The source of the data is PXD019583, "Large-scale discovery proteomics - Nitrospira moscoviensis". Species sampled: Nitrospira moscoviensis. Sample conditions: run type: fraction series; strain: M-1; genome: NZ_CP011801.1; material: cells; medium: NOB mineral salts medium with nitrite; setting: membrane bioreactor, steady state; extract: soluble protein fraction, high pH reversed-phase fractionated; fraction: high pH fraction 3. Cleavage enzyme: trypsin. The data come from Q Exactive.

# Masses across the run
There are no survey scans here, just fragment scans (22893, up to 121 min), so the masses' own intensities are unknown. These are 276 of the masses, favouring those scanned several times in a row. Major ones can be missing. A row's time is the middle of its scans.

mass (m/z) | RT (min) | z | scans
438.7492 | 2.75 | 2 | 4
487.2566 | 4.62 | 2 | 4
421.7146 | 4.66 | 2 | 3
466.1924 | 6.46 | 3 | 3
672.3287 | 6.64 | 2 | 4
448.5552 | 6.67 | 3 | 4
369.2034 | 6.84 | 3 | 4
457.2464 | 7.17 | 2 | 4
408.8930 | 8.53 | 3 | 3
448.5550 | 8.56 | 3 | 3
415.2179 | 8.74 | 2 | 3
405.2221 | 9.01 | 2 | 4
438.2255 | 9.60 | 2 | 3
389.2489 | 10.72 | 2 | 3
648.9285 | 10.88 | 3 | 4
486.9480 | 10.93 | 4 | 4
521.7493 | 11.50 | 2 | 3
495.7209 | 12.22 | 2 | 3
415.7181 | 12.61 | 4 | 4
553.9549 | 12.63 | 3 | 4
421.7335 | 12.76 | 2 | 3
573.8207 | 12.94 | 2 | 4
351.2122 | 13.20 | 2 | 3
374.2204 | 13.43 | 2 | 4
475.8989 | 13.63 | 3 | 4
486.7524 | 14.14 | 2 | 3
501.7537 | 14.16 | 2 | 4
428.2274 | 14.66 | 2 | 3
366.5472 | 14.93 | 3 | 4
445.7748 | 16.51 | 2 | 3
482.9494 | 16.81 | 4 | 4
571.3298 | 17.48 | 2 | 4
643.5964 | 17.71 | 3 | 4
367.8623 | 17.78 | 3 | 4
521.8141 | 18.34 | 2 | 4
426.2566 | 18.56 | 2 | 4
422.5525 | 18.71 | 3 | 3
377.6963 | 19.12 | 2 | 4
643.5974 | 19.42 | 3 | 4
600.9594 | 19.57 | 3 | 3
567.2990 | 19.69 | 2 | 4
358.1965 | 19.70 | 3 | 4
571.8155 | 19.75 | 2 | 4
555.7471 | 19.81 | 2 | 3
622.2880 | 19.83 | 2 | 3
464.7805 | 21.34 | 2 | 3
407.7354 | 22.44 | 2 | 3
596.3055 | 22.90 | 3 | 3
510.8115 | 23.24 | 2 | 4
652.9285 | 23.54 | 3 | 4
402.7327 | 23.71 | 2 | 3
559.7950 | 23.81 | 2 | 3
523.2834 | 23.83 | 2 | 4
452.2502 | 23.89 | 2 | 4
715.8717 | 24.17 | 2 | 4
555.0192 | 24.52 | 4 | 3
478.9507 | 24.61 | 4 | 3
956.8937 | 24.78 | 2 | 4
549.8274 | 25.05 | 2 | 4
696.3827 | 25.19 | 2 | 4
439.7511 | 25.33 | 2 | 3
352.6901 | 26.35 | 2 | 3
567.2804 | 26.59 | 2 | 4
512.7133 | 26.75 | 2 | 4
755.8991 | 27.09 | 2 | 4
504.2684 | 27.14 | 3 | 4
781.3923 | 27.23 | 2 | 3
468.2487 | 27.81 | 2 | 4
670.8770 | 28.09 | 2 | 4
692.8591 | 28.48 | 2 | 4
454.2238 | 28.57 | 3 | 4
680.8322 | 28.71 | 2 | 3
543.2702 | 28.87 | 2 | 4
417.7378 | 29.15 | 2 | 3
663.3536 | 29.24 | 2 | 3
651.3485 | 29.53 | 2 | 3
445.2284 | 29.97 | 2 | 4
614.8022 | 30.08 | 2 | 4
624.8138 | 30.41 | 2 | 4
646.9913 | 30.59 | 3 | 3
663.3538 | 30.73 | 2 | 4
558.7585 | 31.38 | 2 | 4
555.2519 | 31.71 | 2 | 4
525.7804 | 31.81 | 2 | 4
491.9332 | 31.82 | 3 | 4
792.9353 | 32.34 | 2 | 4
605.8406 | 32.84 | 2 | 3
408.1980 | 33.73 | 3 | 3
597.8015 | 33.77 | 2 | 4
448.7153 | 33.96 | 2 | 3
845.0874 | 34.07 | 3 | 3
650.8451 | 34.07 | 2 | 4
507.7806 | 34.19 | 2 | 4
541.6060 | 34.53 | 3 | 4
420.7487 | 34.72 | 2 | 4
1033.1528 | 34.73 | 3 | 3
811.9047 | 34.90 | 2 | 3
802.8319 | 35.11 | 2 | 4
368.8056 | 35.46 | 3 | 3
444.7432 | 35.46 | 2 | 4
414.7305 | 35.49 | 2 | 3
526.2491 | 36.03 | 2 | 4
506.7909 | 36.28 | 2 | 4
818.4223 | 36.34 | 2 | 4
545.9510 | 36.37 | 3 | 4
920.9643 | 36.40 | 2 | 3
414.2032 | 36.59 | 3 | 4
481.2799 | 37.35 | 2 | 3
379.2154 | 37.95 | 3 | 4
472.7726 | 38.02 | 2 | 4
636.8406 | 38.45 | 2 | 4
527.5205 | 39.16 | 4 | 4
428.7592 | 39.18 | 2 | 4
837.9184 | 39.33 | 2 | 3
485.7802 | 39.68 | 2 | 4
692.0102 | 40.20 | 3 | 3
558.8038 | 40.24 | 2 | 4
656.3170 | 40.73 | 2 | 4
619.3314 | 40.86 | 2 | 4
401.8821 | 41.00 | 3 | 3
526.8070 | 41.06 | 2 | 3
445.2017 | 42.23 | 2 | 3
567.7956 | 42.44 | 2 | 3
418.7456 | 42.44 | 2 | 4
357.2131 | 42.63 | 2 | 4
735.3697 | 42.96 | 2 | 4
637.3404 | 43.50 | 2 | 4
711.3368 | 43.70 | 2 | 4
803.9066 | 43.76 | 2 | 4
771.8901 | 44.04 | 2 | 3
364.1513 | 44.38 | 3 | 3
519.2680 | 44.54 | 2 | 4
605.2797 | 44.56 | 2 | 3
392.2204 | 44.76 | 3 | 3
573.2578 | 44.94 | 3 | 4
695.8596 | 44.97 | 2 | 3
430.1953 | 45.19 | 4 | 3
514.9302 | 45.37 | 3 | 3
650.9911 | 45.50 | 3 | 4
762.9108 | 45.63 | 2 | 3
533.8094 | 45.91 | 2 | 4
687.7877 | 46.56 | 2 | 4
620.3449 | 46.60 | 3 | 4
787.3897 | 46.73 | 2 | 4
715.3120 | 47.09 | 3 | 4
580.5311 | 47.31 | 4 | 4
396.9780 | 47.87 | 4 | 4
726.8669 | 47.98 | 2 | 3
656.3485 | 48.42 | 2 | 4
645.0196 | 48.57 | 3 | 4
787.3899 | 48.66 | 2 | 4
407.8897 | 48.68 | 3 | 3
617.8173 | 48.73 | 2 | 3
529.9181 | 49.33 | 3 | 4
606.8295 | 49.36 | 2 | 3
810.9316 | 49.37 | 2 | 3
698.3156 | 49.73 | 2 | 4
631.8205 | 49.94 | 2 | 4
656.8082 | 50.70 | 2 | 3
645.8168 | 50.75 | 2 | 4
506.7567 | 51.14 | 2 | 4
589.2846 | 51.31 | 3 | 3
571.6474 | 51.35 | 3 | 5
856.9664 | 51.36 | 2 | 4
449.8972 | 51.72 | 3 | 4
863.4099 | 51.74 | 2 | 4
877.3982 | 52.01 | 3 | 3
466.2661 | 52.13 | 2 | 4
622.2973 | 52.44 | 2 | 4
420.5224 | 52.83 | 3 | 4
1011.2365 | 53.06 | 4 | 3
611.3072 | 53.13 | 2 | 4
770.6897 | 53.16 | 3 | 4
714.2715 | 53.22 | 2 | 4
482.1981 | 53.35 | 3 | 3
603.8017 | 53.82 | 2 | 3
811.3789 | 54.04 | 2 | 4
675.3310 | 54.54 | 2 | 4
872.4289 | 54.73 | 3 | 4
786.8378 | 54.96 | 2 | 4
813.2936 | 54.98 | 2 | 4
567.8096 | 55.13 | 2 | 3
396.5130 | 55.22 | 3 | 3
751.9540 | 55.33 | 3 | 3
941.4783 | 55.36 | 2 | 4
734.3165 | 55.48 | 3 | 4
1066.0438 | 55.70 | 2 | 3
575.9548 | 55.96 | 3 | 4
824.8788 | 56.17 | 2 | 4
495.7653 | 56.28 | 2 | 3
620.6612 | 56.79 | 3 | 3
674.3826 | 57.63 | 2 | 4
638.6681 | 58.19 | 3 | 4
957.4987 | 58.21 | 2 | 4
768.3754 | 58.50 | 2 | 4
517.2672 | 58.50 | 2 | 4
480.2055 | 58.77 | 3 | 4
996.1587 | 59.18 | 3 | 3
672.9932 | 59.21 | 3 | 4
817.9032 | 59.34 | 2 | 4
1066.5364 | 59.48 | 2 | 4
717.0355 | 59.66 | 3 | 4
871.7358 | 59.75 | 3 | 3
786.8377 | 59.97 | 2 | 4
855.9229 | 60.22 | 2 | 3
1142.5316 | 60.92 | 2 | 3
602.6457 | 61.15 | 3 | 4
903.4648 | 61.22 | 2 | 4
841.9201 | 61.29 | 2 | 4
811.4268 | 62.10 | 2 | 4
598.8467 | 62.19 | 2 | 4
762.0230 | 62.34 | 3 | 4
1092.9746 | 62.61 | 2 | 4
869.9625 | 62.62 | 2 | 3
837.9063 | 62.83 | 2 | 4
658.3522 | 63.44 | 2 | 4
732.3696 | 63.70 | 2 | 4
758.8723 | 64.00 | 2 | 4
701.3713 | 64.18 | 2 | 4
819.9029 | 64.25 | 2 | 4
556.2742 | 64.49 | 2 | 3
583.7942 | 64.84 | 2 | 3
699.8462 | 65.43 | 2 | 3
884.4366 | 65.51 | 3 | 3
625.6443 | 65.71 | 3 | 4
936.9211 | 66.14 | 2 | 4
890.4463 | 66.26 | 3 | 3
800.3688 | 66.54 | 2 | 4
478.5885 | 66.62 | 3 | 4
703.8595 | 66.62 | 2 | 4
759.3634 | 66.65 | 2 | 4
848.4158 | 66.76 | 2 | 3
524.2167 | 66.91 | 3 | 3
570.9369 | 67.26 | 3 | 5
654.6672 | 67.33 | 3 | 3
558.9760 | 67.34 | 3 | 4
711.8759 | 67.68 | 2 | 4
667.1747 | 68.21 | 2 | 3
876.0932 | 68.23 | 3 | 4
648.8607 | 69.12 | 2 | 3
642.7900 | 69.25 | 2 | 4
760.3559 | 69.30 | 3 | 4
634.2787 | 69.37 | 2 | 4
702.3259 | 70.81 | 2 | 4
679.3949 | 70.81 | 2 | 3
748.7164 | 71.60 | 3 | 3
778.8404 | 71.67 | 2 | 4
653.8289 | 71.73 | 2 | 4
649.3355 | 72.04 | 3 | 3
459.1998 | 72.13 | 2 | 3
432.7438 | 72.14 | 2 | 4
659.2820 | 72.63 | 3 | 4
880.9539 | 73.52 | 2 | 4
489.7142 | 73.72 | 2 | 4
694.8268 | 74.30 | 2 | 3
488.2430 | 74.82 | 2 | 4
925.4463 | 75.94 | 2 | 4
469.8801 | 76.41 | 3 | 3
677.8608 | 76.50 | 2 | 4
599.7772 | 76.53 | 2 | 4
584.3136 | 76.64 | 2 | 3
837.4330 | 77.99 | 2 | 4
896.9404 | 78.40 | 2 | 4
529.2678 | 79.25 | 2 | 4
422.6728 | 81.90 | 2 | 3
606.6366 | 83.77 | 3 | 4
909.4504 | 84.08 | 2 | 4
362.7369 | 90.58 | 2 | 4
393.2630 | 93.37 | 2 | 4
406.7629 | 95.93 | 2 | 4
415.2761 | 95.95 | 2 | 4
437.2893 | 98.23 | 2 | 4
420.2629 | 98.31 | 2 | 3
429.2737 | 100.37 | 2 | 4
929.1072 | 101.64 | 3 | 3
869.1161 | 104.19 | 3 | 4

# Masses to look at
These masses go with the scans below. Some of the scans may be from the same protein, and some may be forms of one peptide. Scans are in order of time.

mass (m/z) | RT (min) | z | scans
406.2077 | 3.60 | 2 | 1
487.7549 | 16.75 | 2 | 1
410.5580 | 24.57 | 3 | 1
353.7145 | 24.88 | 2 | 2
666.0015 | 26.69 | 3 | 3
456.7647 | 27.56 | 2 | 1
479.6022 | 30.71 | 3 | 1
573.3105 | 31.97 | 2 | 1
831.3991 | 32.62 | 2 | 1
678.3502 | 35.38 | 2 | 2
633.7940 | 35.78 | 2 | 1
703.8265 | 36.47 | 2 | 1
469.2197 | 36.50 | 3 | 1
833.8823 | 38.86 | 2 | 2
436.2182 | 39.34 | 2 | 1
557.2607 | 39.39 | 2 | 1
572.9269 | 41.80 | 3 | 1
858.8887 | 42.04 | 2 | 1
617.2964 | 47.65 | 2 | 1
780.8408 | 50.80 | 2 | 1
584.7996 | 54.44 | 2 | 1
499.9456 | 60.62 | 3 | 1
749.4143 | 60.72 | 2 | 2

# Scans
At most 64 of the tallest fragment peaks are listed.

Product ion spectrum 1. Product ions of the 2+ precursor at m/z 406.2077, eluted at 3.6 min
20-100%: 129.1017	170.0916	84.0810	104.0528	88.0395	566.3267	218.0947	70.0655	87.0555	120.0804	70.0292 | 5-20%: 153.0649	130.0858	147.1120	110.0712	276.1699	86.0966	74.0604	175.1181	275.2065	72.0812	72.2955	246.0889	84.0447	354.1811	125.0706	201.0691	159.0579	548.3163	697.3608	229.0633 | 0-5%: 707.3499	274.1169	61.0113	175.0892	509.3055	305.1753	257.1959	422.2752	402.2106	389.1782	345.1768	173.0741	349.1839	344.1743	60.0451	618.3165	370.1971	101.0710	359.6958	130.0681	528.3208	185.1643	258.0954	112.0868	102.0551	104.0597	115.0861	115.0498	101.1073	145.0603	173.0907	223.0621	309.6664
What it could be:
* NMGSFKK (confidence 0.99)
Fragment ions:
60.0451: imm. S
84.0810: imm. K-NH3
87.0555: a1
101.1073: imm. K
104.0528: imm. M
120.0804: imm. F
129.1017: y1-H2O
130.0858: y1-NH3
147.1120: y1
218.0947: a2
229.0633: b2-NH3
246.0889: b2
257.1959: y2-H2O
275.2065: y2
349.1839: y6²⁺
422.2752: y3
509.3055: y4
548.3163: y5-H2O
566.3267: y5
697.3608: y6

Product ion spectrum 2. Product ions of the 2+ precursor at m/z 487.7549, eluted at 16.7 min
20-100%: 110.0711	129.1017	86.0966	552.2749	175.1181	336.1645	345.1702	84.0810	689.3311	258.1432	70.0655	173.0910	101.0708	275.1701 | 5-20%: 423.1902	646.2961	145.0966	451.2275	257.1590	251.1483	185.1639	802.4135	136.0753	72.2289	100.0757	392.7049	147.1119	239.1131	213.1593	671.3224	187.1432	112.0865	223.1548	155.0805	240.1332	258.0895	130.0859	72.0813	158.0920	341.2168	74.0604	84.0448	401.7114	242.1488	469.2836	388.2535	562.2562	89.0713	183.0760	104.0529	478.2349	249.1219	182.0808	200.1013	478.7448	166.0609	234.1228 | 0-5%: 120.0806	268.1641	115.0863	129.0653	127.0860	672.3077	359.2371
What it could be:
* ATLHTFER (confidence 0.99)
Fragment ions:
74.0604: imm. T
84.0448: imm. E-H2O
86.0966: imm. L/I
110.0711: imm. H
112.0865: imm. R-NH3
120.0806: imm. F
145.0966: a2
155.0805: b2-H2O
158.0920: y1-NH3
173.0910: b2
175.1181: y1
223.1548: LH-CO internal
239.1131: HT internal
249.1219: TF internal
251.1483: LH internal
268.1641: b3-H2O
336.1645: y5-H2O²⁺
345.1702: y5²⁺
392.7049: y6-H2O²⁺
401.7114: y6²⁺
451.2275: y3
478.7448: parent-H2O²⁺
552.2749: y4
671.3224: y5-H2O
672.3077: y5-NH3
689.3311: y5
802.4135: y6

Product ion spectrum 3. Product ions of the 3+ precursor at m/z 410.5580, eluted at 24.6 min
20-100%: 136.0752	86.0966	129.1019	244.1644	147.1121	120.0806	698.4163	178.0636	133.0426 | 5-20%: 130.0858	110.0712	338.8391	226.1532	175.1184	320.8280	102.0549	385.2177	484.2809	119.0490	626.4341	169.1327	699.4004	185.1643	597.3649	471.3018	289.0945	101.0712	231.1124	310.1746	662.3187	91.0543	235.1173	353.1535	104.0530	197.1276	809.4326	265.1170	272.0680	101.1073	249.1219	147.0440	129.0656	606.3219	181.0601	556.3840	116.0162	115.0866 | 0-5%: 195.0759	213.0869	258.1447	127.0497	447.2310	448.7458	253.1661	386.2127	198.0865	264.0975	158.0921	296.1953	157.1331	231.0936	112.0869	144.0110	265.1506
What it could be:
* C(cam)QTLVLRDPK (confidence 0.25)
Fragment ions:
86.0966: imm. L/I
101.0712: imm. Q
101.1073: imm. K
112.0869: imm. R-NH3
129.1019: y1-H2O
130.0858: y1-NH3
133.0426: a1
147.1121: y1
226.1532: y2-H2O
244.1644: y2
272.0680: b2-NH3
289.0945: b2
385.2177: LRD internal
471.3018: y8²⁺

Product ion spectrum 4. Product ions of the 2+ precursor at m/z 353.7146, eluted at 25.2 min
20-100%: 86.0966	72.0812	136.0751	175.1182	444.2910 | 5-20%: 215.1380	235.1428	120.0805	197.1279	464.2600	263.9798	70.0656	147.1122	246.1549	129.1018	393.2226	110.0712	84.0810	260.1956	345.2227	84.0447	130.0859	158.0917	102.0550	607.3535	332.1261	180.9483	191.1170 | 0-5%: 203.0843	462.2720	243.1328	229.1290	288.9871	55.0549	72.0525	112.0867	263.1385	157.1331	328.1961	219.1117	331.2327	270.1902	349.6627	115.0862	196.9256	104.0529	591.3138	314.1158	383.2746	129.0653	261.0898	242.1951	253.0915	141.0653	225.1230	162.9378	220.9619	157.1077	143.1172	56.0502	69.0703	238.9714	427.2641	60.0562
What it could be: no peptide assigned

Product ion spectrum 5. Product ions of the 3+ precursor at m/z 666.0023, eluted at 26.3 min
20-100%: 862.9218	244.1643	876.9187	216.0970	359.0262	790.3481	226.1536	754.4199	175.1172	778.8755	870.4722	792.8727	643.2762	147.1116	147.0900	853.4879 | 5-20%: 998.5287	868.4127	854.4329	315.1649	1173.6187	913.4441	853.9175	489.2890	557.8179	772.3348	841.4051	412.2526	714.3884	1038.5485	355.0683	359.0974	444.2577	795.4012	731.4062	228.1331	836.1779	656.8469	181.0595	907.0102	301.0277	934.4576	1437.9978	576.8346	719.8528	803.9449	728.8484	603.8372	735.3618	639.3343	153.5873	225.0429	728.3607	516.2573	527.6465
What it could be:
* EQNRDFPAGQVGREPAPK (confidence 0.99)
Fragment ions:
147.1116: y1
226.1536: y2-H2O
244.1643: y2
412.2526: y4
516.2573: RDFP internal
603.8372: y12²⁺
643.2762: b5
719.8528: b13-NH3²⁺
728.3607: b13²⁺
754.4199: y7
772.3348: b6-H2O
790.3481: b6
792.8727: b14²⁺
841.4051: b15²⁺
853.4879: y8
868.4127: b16-NH3²⁺
876.9187: b16²⁺
1038.5485: y10

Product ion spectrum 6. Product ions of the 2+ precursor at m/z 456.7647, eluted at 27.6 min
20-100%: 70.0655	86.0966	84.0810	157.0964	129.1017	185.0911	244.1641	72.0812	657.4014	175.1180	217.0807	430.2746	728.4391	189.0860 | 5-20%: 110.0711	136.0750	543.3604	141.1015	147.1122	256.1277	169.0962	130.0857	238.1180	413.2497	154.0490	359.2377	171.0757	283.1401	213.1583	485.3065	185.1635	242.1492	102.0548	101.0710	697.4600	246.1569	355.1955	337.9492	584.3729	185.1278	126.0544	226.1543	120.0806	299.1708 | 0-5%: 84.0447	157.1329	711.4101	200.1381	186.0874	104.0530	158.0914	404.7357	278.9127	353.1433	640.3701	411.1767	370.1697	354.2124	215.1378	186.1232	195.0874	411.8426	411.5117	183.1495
What it could be:
* SPANLALAR (confidence 0.99)
Fragment ions:
70.0655: imm. P
86.0966: imm. L/I
141.1015: PA-CO internal
157.0964: a2
157.1329: LA-CO internal
158.0914: y1-NH3
169.0962: PA internal
175.1180: y1
185.0911: b2
185.1278: LA internal
186.0874: AN internal
238.1180: b3-H2O
246.1569: y2
256.1277: b3
283.1401: PAN internal
299.1708: ANL internal
353.1433: b4-NH3
359.2377: y3
370.1697: b4
404.7357: y8-NH3²⁺
413.2497: y8²⁺
430.2746: y4
543.3604: y5
640.3701: y6-NH3
657.4014: y6
711.4101: y7-NH3
728.4391: y7

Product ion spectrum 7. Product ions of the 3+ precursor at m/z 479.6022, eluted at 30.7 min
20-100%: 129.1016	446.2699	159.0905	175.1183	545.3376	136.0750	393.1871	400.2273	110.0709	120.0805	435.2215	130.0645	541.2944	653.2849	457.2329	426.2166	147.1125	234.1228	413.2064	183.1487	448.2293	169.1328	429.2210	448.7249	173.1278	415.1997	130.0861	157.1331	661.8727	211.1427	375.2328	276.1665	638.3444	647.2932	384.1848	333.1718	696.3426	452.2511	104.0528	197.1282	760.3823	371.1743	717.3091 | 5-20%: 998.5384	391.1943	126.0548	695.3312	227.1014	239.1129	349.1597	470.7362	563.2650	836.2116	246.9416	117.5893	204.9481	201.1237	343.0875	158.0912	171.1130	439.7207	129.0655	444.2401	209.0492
What it could be:
* NPARPNELVATVR (confidence 0.90)
Fragment ions:
158.0912: y1-NH3
175.1183: y1
375.2328: y3
446.2699: y4
545.3376: y5
661.8727: y12²⁺

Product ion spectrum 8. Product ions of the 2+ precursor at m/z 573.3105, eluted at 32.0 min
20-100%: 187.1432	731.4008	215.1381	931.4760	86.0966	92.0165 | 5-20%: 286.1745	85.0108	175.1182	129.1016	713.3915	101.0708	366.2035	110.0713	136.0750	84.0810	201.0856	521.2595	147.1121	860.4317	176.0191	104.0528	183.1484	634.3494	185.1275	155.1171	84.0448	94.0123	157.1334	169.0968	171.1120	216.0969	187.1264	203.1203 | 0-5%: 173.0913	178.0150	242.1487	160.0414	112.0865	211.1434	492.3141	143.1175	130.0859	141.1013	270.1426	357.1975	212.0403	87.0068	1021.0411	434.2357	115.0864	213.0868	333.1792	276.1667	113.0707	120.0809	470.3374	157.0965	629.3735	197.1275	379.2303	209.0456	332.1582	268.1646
What it could be:
* TLAEPLSTGTR (confidence 0.99)
Fragment ions:
84.0448: imm. E-H2O
86.0966: imm. L/I
112.0865: imm. R-NH3
157.1334: LA-CO internal
173.0913: AE-CO internal
175.1182: y1
183.1484: PL-CO internal
185.1275: LA internal
187.1432: a2
197.1275: b2-H2O
201.0856: AE internal
211.1434: PL internal
215.1381: b2
268.1646: b3-H2O
276.1667: y2
286.1745: b3
357.1975: y7-H2O²⁺
366.2035: y7²⁺
434.2357: y4
521.2595: y5
634.3494: y6
713.3915: y7-H2O
731.4008: y7
931.4760: y9

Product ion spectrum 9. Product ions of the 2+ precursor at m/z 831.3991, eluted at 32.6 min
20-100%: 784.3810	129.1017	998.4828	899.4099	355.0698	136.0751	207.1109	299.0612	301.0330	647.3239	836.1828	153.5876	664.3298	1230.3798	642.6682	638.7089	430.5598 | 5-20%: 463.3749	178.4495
What it could be:
* AYSDKVVDHFNNPR (confidence 0.90)
Fragment ions:
136.0751: imm. Y
207.1109: a2
647.3239: y5
664.3298: b6
784.3810: y6
899.4099: y7
998.4828: y8

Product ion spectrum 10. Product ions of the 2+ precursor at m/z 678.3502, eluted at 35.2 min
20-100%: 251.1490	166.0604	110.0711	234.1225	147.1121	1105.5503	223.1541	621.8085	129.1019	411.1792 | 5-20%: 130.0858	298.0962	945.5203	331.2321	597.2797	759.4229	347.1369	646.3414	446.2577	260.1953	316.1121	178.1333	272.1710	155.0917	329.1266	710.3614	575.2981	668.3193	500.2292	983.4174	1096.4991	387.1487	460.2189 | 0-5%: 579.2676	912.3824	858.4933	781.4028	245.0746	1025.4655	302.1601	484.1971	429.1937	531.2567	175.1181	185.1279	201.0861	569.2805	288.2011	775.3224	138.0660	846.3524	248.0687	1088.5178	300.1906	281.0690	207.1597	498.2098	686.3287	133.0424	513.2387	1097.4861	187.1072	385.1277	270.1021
What it could be:
* IHC(cam)SVLAEDAIK (confidence 0.99)
Fragment ions:
110.0711: imm. H
129.1019: y1-H2O
130.0858: y1-NH3
133.0424: imm. C(cam)
147.1121: y1
185.1279: LA internal
187.1072: SV internal
201.0861: AE internal
223.1541: a2
245.0746: ED internal
248.0687: C(cam)S internal
251.1490: b2
260.1953: y2
270.1021: HC(cam)-CO internal
298.0962: HC(cam) internal
300.1906: SVL internal
316.1121: AED internal
329.1266: C(cam)SV-H2O internal
331.2321: y3
347.1369: C(cam)SV internal
385.1277: HC(cam)S internal
387.1487: AEDA internal
411.1792: b3
429.1937: LAED internal
446.2577: y4
460.2189: C(cam)SVL internal
484.1971: HC(cam)SV internal
498.2098: b4
513.2387: b9²⁺
569.2805: a5
575.2981: y5
579.2676: b5-H2O
597.2797: b5
621.8085: y11²⁺
646.3414: y6
710.3614: b6
759.4229: y7
781.4028: b7
858.4933: y8
945.5203: y9
1025.4655: b9
1088.5178: y10-NH3
1096.4991: b10
1105.5503: y10

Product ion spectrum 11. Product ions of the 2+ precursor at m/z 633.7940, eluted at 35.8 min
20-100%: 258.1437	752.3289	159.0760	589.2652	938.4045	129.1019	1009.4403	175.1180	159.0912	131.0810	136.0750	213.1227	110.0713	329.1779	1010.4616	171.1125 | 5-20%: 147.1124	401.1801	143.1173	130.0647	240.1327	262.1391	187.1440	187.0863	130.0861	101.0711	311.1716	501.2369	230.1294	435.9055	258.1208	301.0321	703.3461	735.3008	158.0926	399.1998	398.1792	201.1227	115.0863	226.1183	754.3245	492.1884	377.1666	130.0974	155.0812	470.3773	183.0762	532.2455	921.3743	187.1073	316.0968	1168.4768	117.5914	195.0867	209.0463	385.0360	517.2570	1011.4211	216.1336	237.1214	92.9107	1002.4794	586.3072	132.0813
What it could be:
* SAVAWYGNNER (confidence 0.99)
Fragment ions:
131.0810: a2
136.0750: imm. Y
143.1173: AV-CO internal
158.0926: y1-NH3
159.0760: b2
159.0912: imm. W
171.1125: AV internal
175.1180: y1
230.1294: AW-CO internal
240.1327: b3-H2O
258.1208: AW internal
258.1437: b3
311.1716: b4-H2O
329.1779: b4
401.1801: y3-NH3
532.2455: y4
589.2652: y5
735.3008: y6-NH3
752.3289: y6
921.3743: y7-NH3
938.4045: y7
1009.4403: y8

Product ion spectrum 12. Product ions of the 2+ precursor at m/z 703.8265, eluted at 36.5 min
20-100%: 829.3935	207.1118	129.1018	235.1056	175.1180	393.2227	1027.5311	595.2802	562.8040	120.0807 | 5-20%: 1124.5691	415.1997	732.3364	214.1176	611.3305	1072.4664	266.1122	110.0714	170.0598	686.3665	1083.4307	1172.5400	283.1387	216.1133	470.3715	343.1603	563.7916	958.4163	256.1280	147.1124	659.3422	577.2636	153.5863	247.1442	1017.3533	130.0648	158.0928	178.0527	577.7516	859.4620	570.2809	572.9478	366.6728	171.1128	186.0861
What it could be:
* SFVNEPHSDFAR with an M+1 precursor (confidence 0.99)
Fragment ions:
110.0714: imm. H
120.0807: imm. F
158.0928: y1-NH3
175.1180: y1
207.1118: a2
214.1176: VN internal
235.1056: b2
247.1442: FV internal
343.1603: VNE internal
366.6728: y6²⁺
393.2227: y3
415.1997: y7²⁺
577.2636: b5
595.2802: y5
732.3364: y6
829.3935: y7
1072.4664: y9

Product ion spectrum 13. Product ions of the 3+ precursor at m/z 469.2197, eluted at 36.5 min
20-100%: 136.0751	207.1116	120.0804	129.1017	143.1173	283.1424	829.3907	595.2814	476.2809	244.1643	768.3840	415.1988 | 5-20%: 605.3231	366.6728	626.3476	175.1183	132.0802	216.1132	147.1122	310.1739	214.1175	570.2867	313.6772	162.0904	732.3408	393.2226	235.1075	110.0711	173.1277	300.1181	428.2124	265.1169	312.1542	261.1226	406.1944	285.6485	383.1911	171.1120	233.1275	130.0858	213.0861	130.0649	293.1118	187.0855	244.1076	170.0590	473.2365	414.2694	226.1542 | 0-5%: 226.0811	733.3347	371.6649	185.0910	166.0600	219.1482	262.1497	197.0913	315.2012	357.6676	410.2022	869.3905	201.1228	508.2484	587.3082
What it could be:
* SFVNEPHSDFAR (confidence 0.99)
Fragment ions:
110.0711: imm. H
120.0804: imm. F
175.1183: y1
207.1116: a2
235.1075: b2
357.6676: y6-H2O²⁺
366.6728: y6²⁺
393.2226: y3
415.1988: y7²⁺
508.2484: y4
595.2814: y5
732.3408: y6
829.3907: y7

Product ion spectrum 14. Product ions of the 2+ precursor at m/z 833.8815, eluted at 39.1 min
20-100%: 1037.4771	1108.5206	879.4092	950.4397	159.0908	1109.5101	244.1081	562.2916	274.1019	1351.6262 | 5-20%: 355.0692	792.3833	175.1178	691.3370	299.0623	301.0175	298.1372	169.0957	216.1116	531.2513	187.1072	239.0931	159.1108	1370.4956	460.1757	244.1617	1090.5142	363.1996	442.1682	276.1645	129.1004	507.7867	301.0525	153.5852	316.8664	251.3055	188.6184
What it could be:
* VSEGWASASTEAQSTR (confidence 0.99)
Fragment ions:
159.0908: imm. W
159.1108: a2
169.0957: b2-H2O
175.1178: y1
187.1072: b2
216.1116: GW-CO internal
244.1081: GW internal
274.1019: SEG internal
276.1645: y2
298.1372: b3-H2O
363.1996: y3
562.2916: y5
691.3370: y6
792.3833: y7
879.4092: y8
950.4397: y9
1037.4771: y10
1090.5142: y11-H2O
1108.5206: y11
1351.6262: y13

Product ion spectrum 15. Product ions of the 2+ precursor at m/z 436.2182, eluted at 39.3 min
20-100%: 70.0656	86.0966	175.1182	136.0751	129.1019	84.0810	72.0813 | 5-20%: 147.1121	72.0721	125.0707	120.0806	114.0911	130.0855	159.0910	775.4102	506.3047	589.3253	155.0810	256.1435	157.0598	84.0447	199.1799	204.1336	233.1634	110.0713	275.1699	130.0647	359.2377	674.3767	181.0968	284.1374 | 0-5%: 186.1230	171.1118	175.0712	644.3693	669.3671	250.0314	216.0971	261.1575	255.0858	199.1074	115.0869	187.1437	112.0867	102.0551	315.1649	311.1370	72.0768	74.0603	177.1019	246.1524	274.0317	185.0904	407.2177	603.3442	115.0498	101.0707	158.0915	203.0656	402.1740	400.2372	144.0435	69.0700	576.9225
What it could be:
* SDYFLAR (confidence 0.99)
Fragment ions:
86.0966: imm. L/I
112.0867: imm. R-NH3
120.0806: imm. F
136.0751: imm. Y
158.0915: y1-NH3
175.0712: a2
175.1182: y1
203.0656: b2
246.1524: y2
359.2377: y3
506.3047: y4
669.3671: y5

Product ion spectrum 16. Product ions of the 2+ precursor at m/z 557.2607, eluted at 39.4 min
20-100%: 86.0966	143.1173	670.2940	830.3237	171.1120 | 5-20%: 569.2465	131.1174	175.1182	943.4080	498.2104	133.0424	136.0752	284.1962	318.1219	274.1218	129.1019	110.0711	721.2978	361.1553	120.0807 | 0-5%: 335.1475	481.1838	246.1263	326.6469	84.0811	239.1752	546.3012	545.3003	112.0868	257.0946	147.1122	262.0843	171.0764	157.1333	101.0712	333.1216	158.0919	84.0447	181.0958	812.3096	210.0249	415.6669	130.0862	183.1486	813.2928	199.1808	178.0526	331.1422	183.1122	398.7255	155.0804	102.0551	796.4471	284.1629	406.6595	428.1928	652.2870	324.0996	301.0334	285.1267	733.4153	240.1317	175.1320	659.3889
What it could be:
* GILC(cam)TAYC(cam)R (confidence 0.99)
Fragment ions:
86.0966: imm. L/I
112.0868: imm. R-NH3
133.0424: imm. C(cam)
136.0752: imm. Y
143.1173: a2
158.0919: y1-NH3
171.1120: b2
175.1182: y1
246.1263: LC(cam)-CO internal
262.0843: C(cam)T internal
274.1218: LC(cam) internal
284.1962: b3
285.1267: y4²⁺
318.1219: y2-NH3
324.0996: YC(cam) internal
326.6469: y5-H2O²⁺
333.1216: C(cam)TA internal
335.1475: y2
406.6595: y6-H2O²⁺
415.6669: y6²⁺
481.1838: y3-NH3
498.2104: y3
569.2465: y4
652.2870: y5-H2O
670.2940: y5
812.3096: y6-H2O
813.2928: y6-NH3
830.3237: y6
943.4080: y7

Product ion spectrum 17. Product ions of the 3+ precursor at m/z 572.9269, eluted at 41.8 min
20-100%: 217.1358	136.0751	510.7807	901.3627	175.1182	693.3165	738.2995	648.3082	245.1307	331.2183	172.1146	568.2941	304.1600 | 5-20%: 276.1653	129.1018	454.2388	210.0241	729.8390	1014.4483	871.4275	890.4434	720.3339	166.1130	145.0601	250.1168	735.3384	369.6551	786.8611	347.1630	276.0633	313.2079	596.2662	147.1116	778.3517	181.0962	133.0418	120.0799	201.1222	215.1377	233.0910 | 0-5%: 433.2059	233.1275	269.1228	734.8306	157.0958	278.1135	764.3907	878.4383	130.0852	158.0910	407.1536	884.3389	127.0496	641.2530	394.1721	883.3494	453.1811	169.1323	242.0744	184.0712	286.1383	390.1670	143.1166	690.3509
What it could be:
* GSNYC(cam)DIGIYQDRR (confidence 0.99)
Fragment ions:
127.0496: b2-H2O
133.0418: imm. C(cam)
136.0751: imm. Y
145.0601: b2
158.0910: y1-NH3
166.1130: y2²⁺
175.1182: y1
242.0744: b3-NH3
286.1383: DIG internal
313.2079: y2-H2O
331.2183: y2
407.1536: YQD internal
454.2388: y7²⁺
510.7807: y8²⁺
568.2941: y9²⁺
648.3082: y10²⁺
720.3339: y5-NH3
729.8390: y11²⁺
778.3517: y12-NH3²⁺
786.8611: y12²⁺
890.4434: y7-NH3

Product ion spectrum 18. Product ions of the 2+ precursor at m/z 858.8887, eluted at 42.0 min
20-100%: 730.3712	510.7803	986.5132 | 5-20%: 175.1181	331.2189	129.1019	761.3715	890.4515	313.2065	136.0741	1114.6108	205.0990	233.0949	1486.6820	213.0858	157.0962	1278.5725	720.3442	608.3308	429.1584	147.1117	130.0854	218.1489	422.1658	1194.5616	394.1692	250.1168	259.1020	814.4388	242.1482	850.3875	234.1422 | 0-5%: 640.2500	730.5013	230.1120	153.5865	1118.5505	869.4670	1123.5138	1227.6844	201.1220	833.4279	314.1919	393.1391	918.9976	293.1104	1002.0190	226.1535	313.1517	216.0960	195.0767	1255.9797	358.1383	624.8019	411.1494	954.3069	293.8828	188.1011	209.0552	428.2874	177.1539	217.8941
Same neutral mass as scan 17, at another charge and at about the same time. Shared peaks include scan 17's y1, y2 and y8²⁺.
What it could be:
* GSNYC(cam)DIGIYQDRR (confidence 0.90)
Fragment ions:
136.0741: imm. Y
175.1181: y1
259.1020: b3
313.2065: y2-H2O
314.1919: y2-NH3
331.2189: y2
394.1692: a4
422.1658: b4
510.7803: y8²⁺
720.3442: y5-NH3
833.4279: y6-NH3
890.4515: y7-NH3
1118.5505: y9-NH3
1278.5725: y10-NH3

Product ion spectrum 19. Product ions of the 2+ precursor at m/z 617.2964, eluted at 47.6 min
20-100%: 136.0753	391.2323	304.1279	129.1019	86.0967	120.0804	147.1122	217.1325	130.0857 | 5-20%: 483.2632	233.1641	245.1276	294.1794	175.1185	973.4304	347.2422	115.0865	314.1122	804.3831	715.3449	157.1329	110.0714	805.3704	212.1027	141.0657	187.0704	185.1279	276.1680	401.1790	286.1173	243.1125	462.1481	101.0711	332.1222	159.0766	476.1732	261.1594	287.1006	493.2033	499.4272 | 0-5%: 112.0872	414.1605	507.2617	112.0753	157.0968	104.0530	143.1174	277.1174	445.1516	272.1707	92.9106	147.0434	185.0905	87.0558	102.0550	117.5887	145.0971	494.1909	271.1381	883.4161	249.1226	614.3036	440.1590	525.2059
What it could be:
* LFEETMPNPR (confidence 0.99)
Fragment ions:
86.0967: imm. L/I
87.0558: imm. N
102.0550: imm. E
104.0530: imm. M
112.0872: imm. R-NH3
120.0804: imm. F
175.1185: y1
233.1641: a2
261.1594: b2
272.1707: y2
483.2632: y4
614.3036: y5
715.3449: y6
973.4304: y8

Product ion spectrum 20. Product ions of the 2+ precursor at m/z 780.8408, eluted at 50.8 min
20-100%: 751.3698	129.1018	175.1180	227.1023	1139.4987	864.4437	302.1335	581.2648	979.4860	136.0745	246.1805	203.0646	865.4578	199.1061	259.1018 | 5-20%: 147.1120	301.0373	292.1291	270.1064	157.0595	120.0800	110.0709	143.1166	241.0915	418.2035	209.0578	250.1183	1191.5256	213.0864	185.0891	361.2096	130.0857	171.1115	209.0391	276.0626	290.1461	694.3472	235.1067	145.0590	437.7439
What it could be:
* GSNYC(cam)DIGIYQDR (confidence 0.99)
Fragment ions:
136.0745: imm. Y
143.1166: IG-CO internal
145.0590: b2
171.1115: IG internal
175.1180: y1
241.0915: b3-H2O
259.1018: b3
276.0626: C(cam)D internal
290.1461: y2
292.1291: YQ internal
418.2035: y3
581.2648: y4
694.3472: y5
751.3698: y6
864.4437: y7
979.4860: y8
1139.4987: y9

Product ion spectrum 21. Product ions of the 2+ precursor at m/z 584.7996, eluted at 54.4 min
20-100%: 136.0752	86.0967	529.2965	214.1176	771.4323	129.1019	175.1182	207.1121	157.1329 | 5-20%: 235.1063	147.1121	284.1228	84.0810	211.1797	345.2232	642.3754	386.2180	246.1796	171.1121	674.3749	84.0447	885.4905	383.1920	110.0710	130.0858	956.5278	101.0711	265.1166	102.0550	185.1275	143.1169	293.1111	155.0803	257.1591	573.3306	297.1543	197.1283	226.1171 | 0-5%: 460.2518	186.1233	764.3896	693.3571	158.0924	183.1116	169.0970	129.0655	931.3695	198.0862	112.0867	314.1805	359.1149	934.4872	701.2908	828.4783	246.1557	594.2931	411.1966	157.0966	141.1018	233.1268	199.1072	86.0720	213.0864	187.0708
What it could be:
* YAYPTLDVAR (confidence 0.99)
Fragment ions:
86.0967: imm. L/I
112.0867: imm. R-NH3
136.0752: imm. Y
143.1169: VA-CO internal
158.0924: y1-NH3
171.1121: VA internal
175.1182: y1
199.1072: PT internal
207.1121: a2
235.1063: b2
246.1557: y2
345.2232: y3
386.2180: y7²⁺
460.2518: y4
573.3306: y5
674.3749: y6
771.4323: y7
934.4872: y8

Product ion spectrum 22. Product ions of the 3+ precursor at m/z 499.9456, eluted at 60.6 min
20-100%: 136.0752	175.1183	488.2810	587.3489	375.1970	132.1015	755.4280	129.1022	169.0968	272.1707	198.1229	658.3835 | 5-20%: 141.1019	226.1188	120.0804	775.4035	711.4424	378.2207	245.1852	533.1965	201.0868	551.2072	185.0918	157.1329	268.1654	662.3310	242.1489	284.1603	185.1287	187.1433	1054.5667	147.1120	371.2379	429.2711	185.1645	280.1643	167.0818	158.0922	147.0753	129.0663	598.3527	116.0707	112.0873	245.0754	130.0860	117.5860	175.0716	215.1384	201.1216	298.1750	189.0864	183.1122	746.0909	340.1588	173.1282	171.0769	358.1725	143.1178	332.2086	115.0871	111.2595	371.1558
What it could be:
* STLQIAEPAVIAER (confidence 0.99)
Fragment ions:
112.0873: imm. R-NH3
158.0922: y1-NH3
171.0769: b2-H2O
175.1183: y1
189.0864: b2
268.1654: PAV internal
284.1603: b3-H2O
358.1725: y3-NH3
375.1970: y3
378.2207: y7²⁺
488.2810: y4
587.3489: y5
658.3835: y6

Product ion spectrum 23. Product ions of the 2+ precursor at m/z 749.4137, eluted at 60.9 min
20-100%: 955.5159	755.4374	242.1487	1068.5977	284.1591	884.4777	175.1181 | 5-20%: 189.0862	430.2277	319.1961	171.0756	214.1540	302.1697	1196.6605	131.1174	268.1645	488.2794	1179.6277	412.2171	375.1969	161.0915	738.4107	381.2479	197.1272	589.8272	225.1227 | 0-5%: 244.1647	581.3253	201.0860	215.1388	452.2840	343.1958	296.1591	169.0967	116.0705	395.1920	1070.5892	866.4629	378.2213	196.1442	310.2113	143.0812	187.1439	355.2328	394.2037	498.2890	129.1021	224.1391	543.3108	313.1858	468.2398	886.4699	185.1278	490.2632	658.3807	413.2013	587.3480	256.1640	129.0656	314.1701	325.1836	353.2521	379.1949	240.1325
The same neutral mass as scan 22, in a different charge state and at about the same time. Recurring here: that scan's b2, y1, y3, y4, y5, y6 and y7²⁺.
What it could be:
* STLQIAEPAVIAER (confidence 0.99)
Fragment ions:
161.0915: a2
169.0967: PA internal
171.0756: b2-H2O
175.1181: y1
185.1278: IA internal
187.1439: TL-CO internal
189.0862: b2
197.1272: TL-H2O internal
201.0860: AE internal
214.1540: LQ-CO internal
215.1388: TL internal
242.1487: LQ internal
268.1645: PAV internal
284.1591: b3-H2O
296.1591: IAE-H2O internal
302.1697: b3
313.1858: QIA internal
314.1701: IAE internal
325.1836: TLQ-H2O internal
343.1958: TLQ internal
355.2328: LQI internal
375.1969: y3
378.2213: y7²⁺
381.2479: PAVI internal
412.2171: b4-H2O
413.2013: b4-NH3
430.2277: b4
452.2840: PAVIA internal
488.2794: y4
543.3108: b5
581.3253: PAVIAE internal
587.3480: y5
589.8272: y11-H2O²⁺
658.3807: y6
738.4107: y7-NH3
755.4374: y7
866.4629: y8-H2O
884.4777: y8
955.5159: y9
1068.5977: y10
1179.6277: y11-NH3
1196.6605: y11

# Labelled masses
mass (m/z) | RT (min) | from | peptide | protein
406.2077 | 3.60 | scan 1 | NMGSFKK | iscU
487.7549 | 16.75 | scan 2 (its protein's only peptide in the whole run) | ATLHTFER | Putative Cell division protein DivIVA (A0A0K2G888) (rests on one peptide)
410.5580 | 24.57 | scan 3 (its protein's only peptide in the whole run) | C(cam)QTLVLRDPK (only a guess) | Lipoprotein (A0A0K2GC59), if the peptide is right (rests on one peptide)
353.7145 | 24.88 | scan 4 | unlabelled | -
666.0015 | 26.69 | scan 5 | EQNRDFPAGQVGREPAPK | Multidrug efflux system protein (A0A0K2G6J6)
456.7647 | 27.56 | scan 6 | SPANLALAR | putA
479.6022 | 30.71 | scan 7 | NPARPNELVATVR | putA
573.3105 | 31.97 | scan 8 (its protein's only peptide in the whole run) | TLAEPLSTGTR | MPN domain-containing protein (A0A0K2GC03) (rests on one peptide)
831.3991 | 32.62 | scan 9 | AYSDKVVDHFNNPR | iscU
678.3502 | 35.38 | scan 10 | IHC(cam)SVLAEDAIK | iscU
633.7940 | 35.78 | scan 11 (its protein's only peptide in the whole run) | SAVAWYGNNER | Predicted 3'-5' exonuclease PolB-like domain-containing protein (A0A0K2GCQ3) (rests on one peptide)
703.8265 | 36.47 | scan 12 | SFVNEPHSDFAR with an M+1 precursor | putA
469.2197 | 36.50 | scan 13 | SFVNEPHSDFAR | putA
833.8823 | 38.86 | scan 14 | VSEGWASASTEAQSTR | Multidrug efflux system protein (A0A0K2G6J6)
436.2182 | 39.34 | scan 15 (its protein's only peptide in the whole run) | SDYFLAR | Putative General secretion pathway protein K (A0A0K2GD56) (rests on one peptide)
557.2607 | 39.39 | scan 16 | GILC(cam)TAYC(cam)R | argC
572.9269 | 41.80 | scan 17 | GSNYC(cam)DIGIYQDRR | argC
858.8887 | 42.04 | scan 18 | GSNYC(cam)DIGIYQDRR | argC
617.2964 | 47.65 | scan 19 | LFEETMPNPR | argC
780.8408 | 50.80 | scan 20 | GSNYC(cam)DIGIYQDR | argC
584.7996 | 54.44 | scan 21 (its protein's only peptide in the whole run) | YAYPTLDVAR | Protein SirB1 N-terminal domain-containing protein (A0A0K2G7K7) (rests on one peptide)
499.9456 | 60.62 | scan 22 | STLQIAEPAVIAER | anmK
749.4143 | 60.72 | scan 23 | STLQIAEPAVIAER | anmK

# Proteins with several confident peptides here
- Scans 1, 9 and 10: 3 peptides of Iron-sulfur cluster assembly scaffold protein IscU (iscU, A0A0K2GID4). These scans cover residues 2-22 and 103-114 of its 136 residues.
- Scans 5 and 14: 2 peptides of Multidrug efflux system protein (NITMOv2_0025, A0A0K2G6J6). These scans cover residues 211-228 and 1050-1065 of its 1084 residues.
- Scans 6, 7, 12 and 13: 3 peptides of Bifunctional protein PutA (putA, A0A0K2GCA8). These scans cover residues 482-493, 533-545 and 927-935 of its 999 residues.
- Scans 16, 17, 18, 19 and 20: 4 peptides of N-acetyl-gamma-glutamyl-phosphate reductase (argC, A0A0K2GB54). These scans cover residues 245-253, 279-288 and 292-305 of its 349 residues.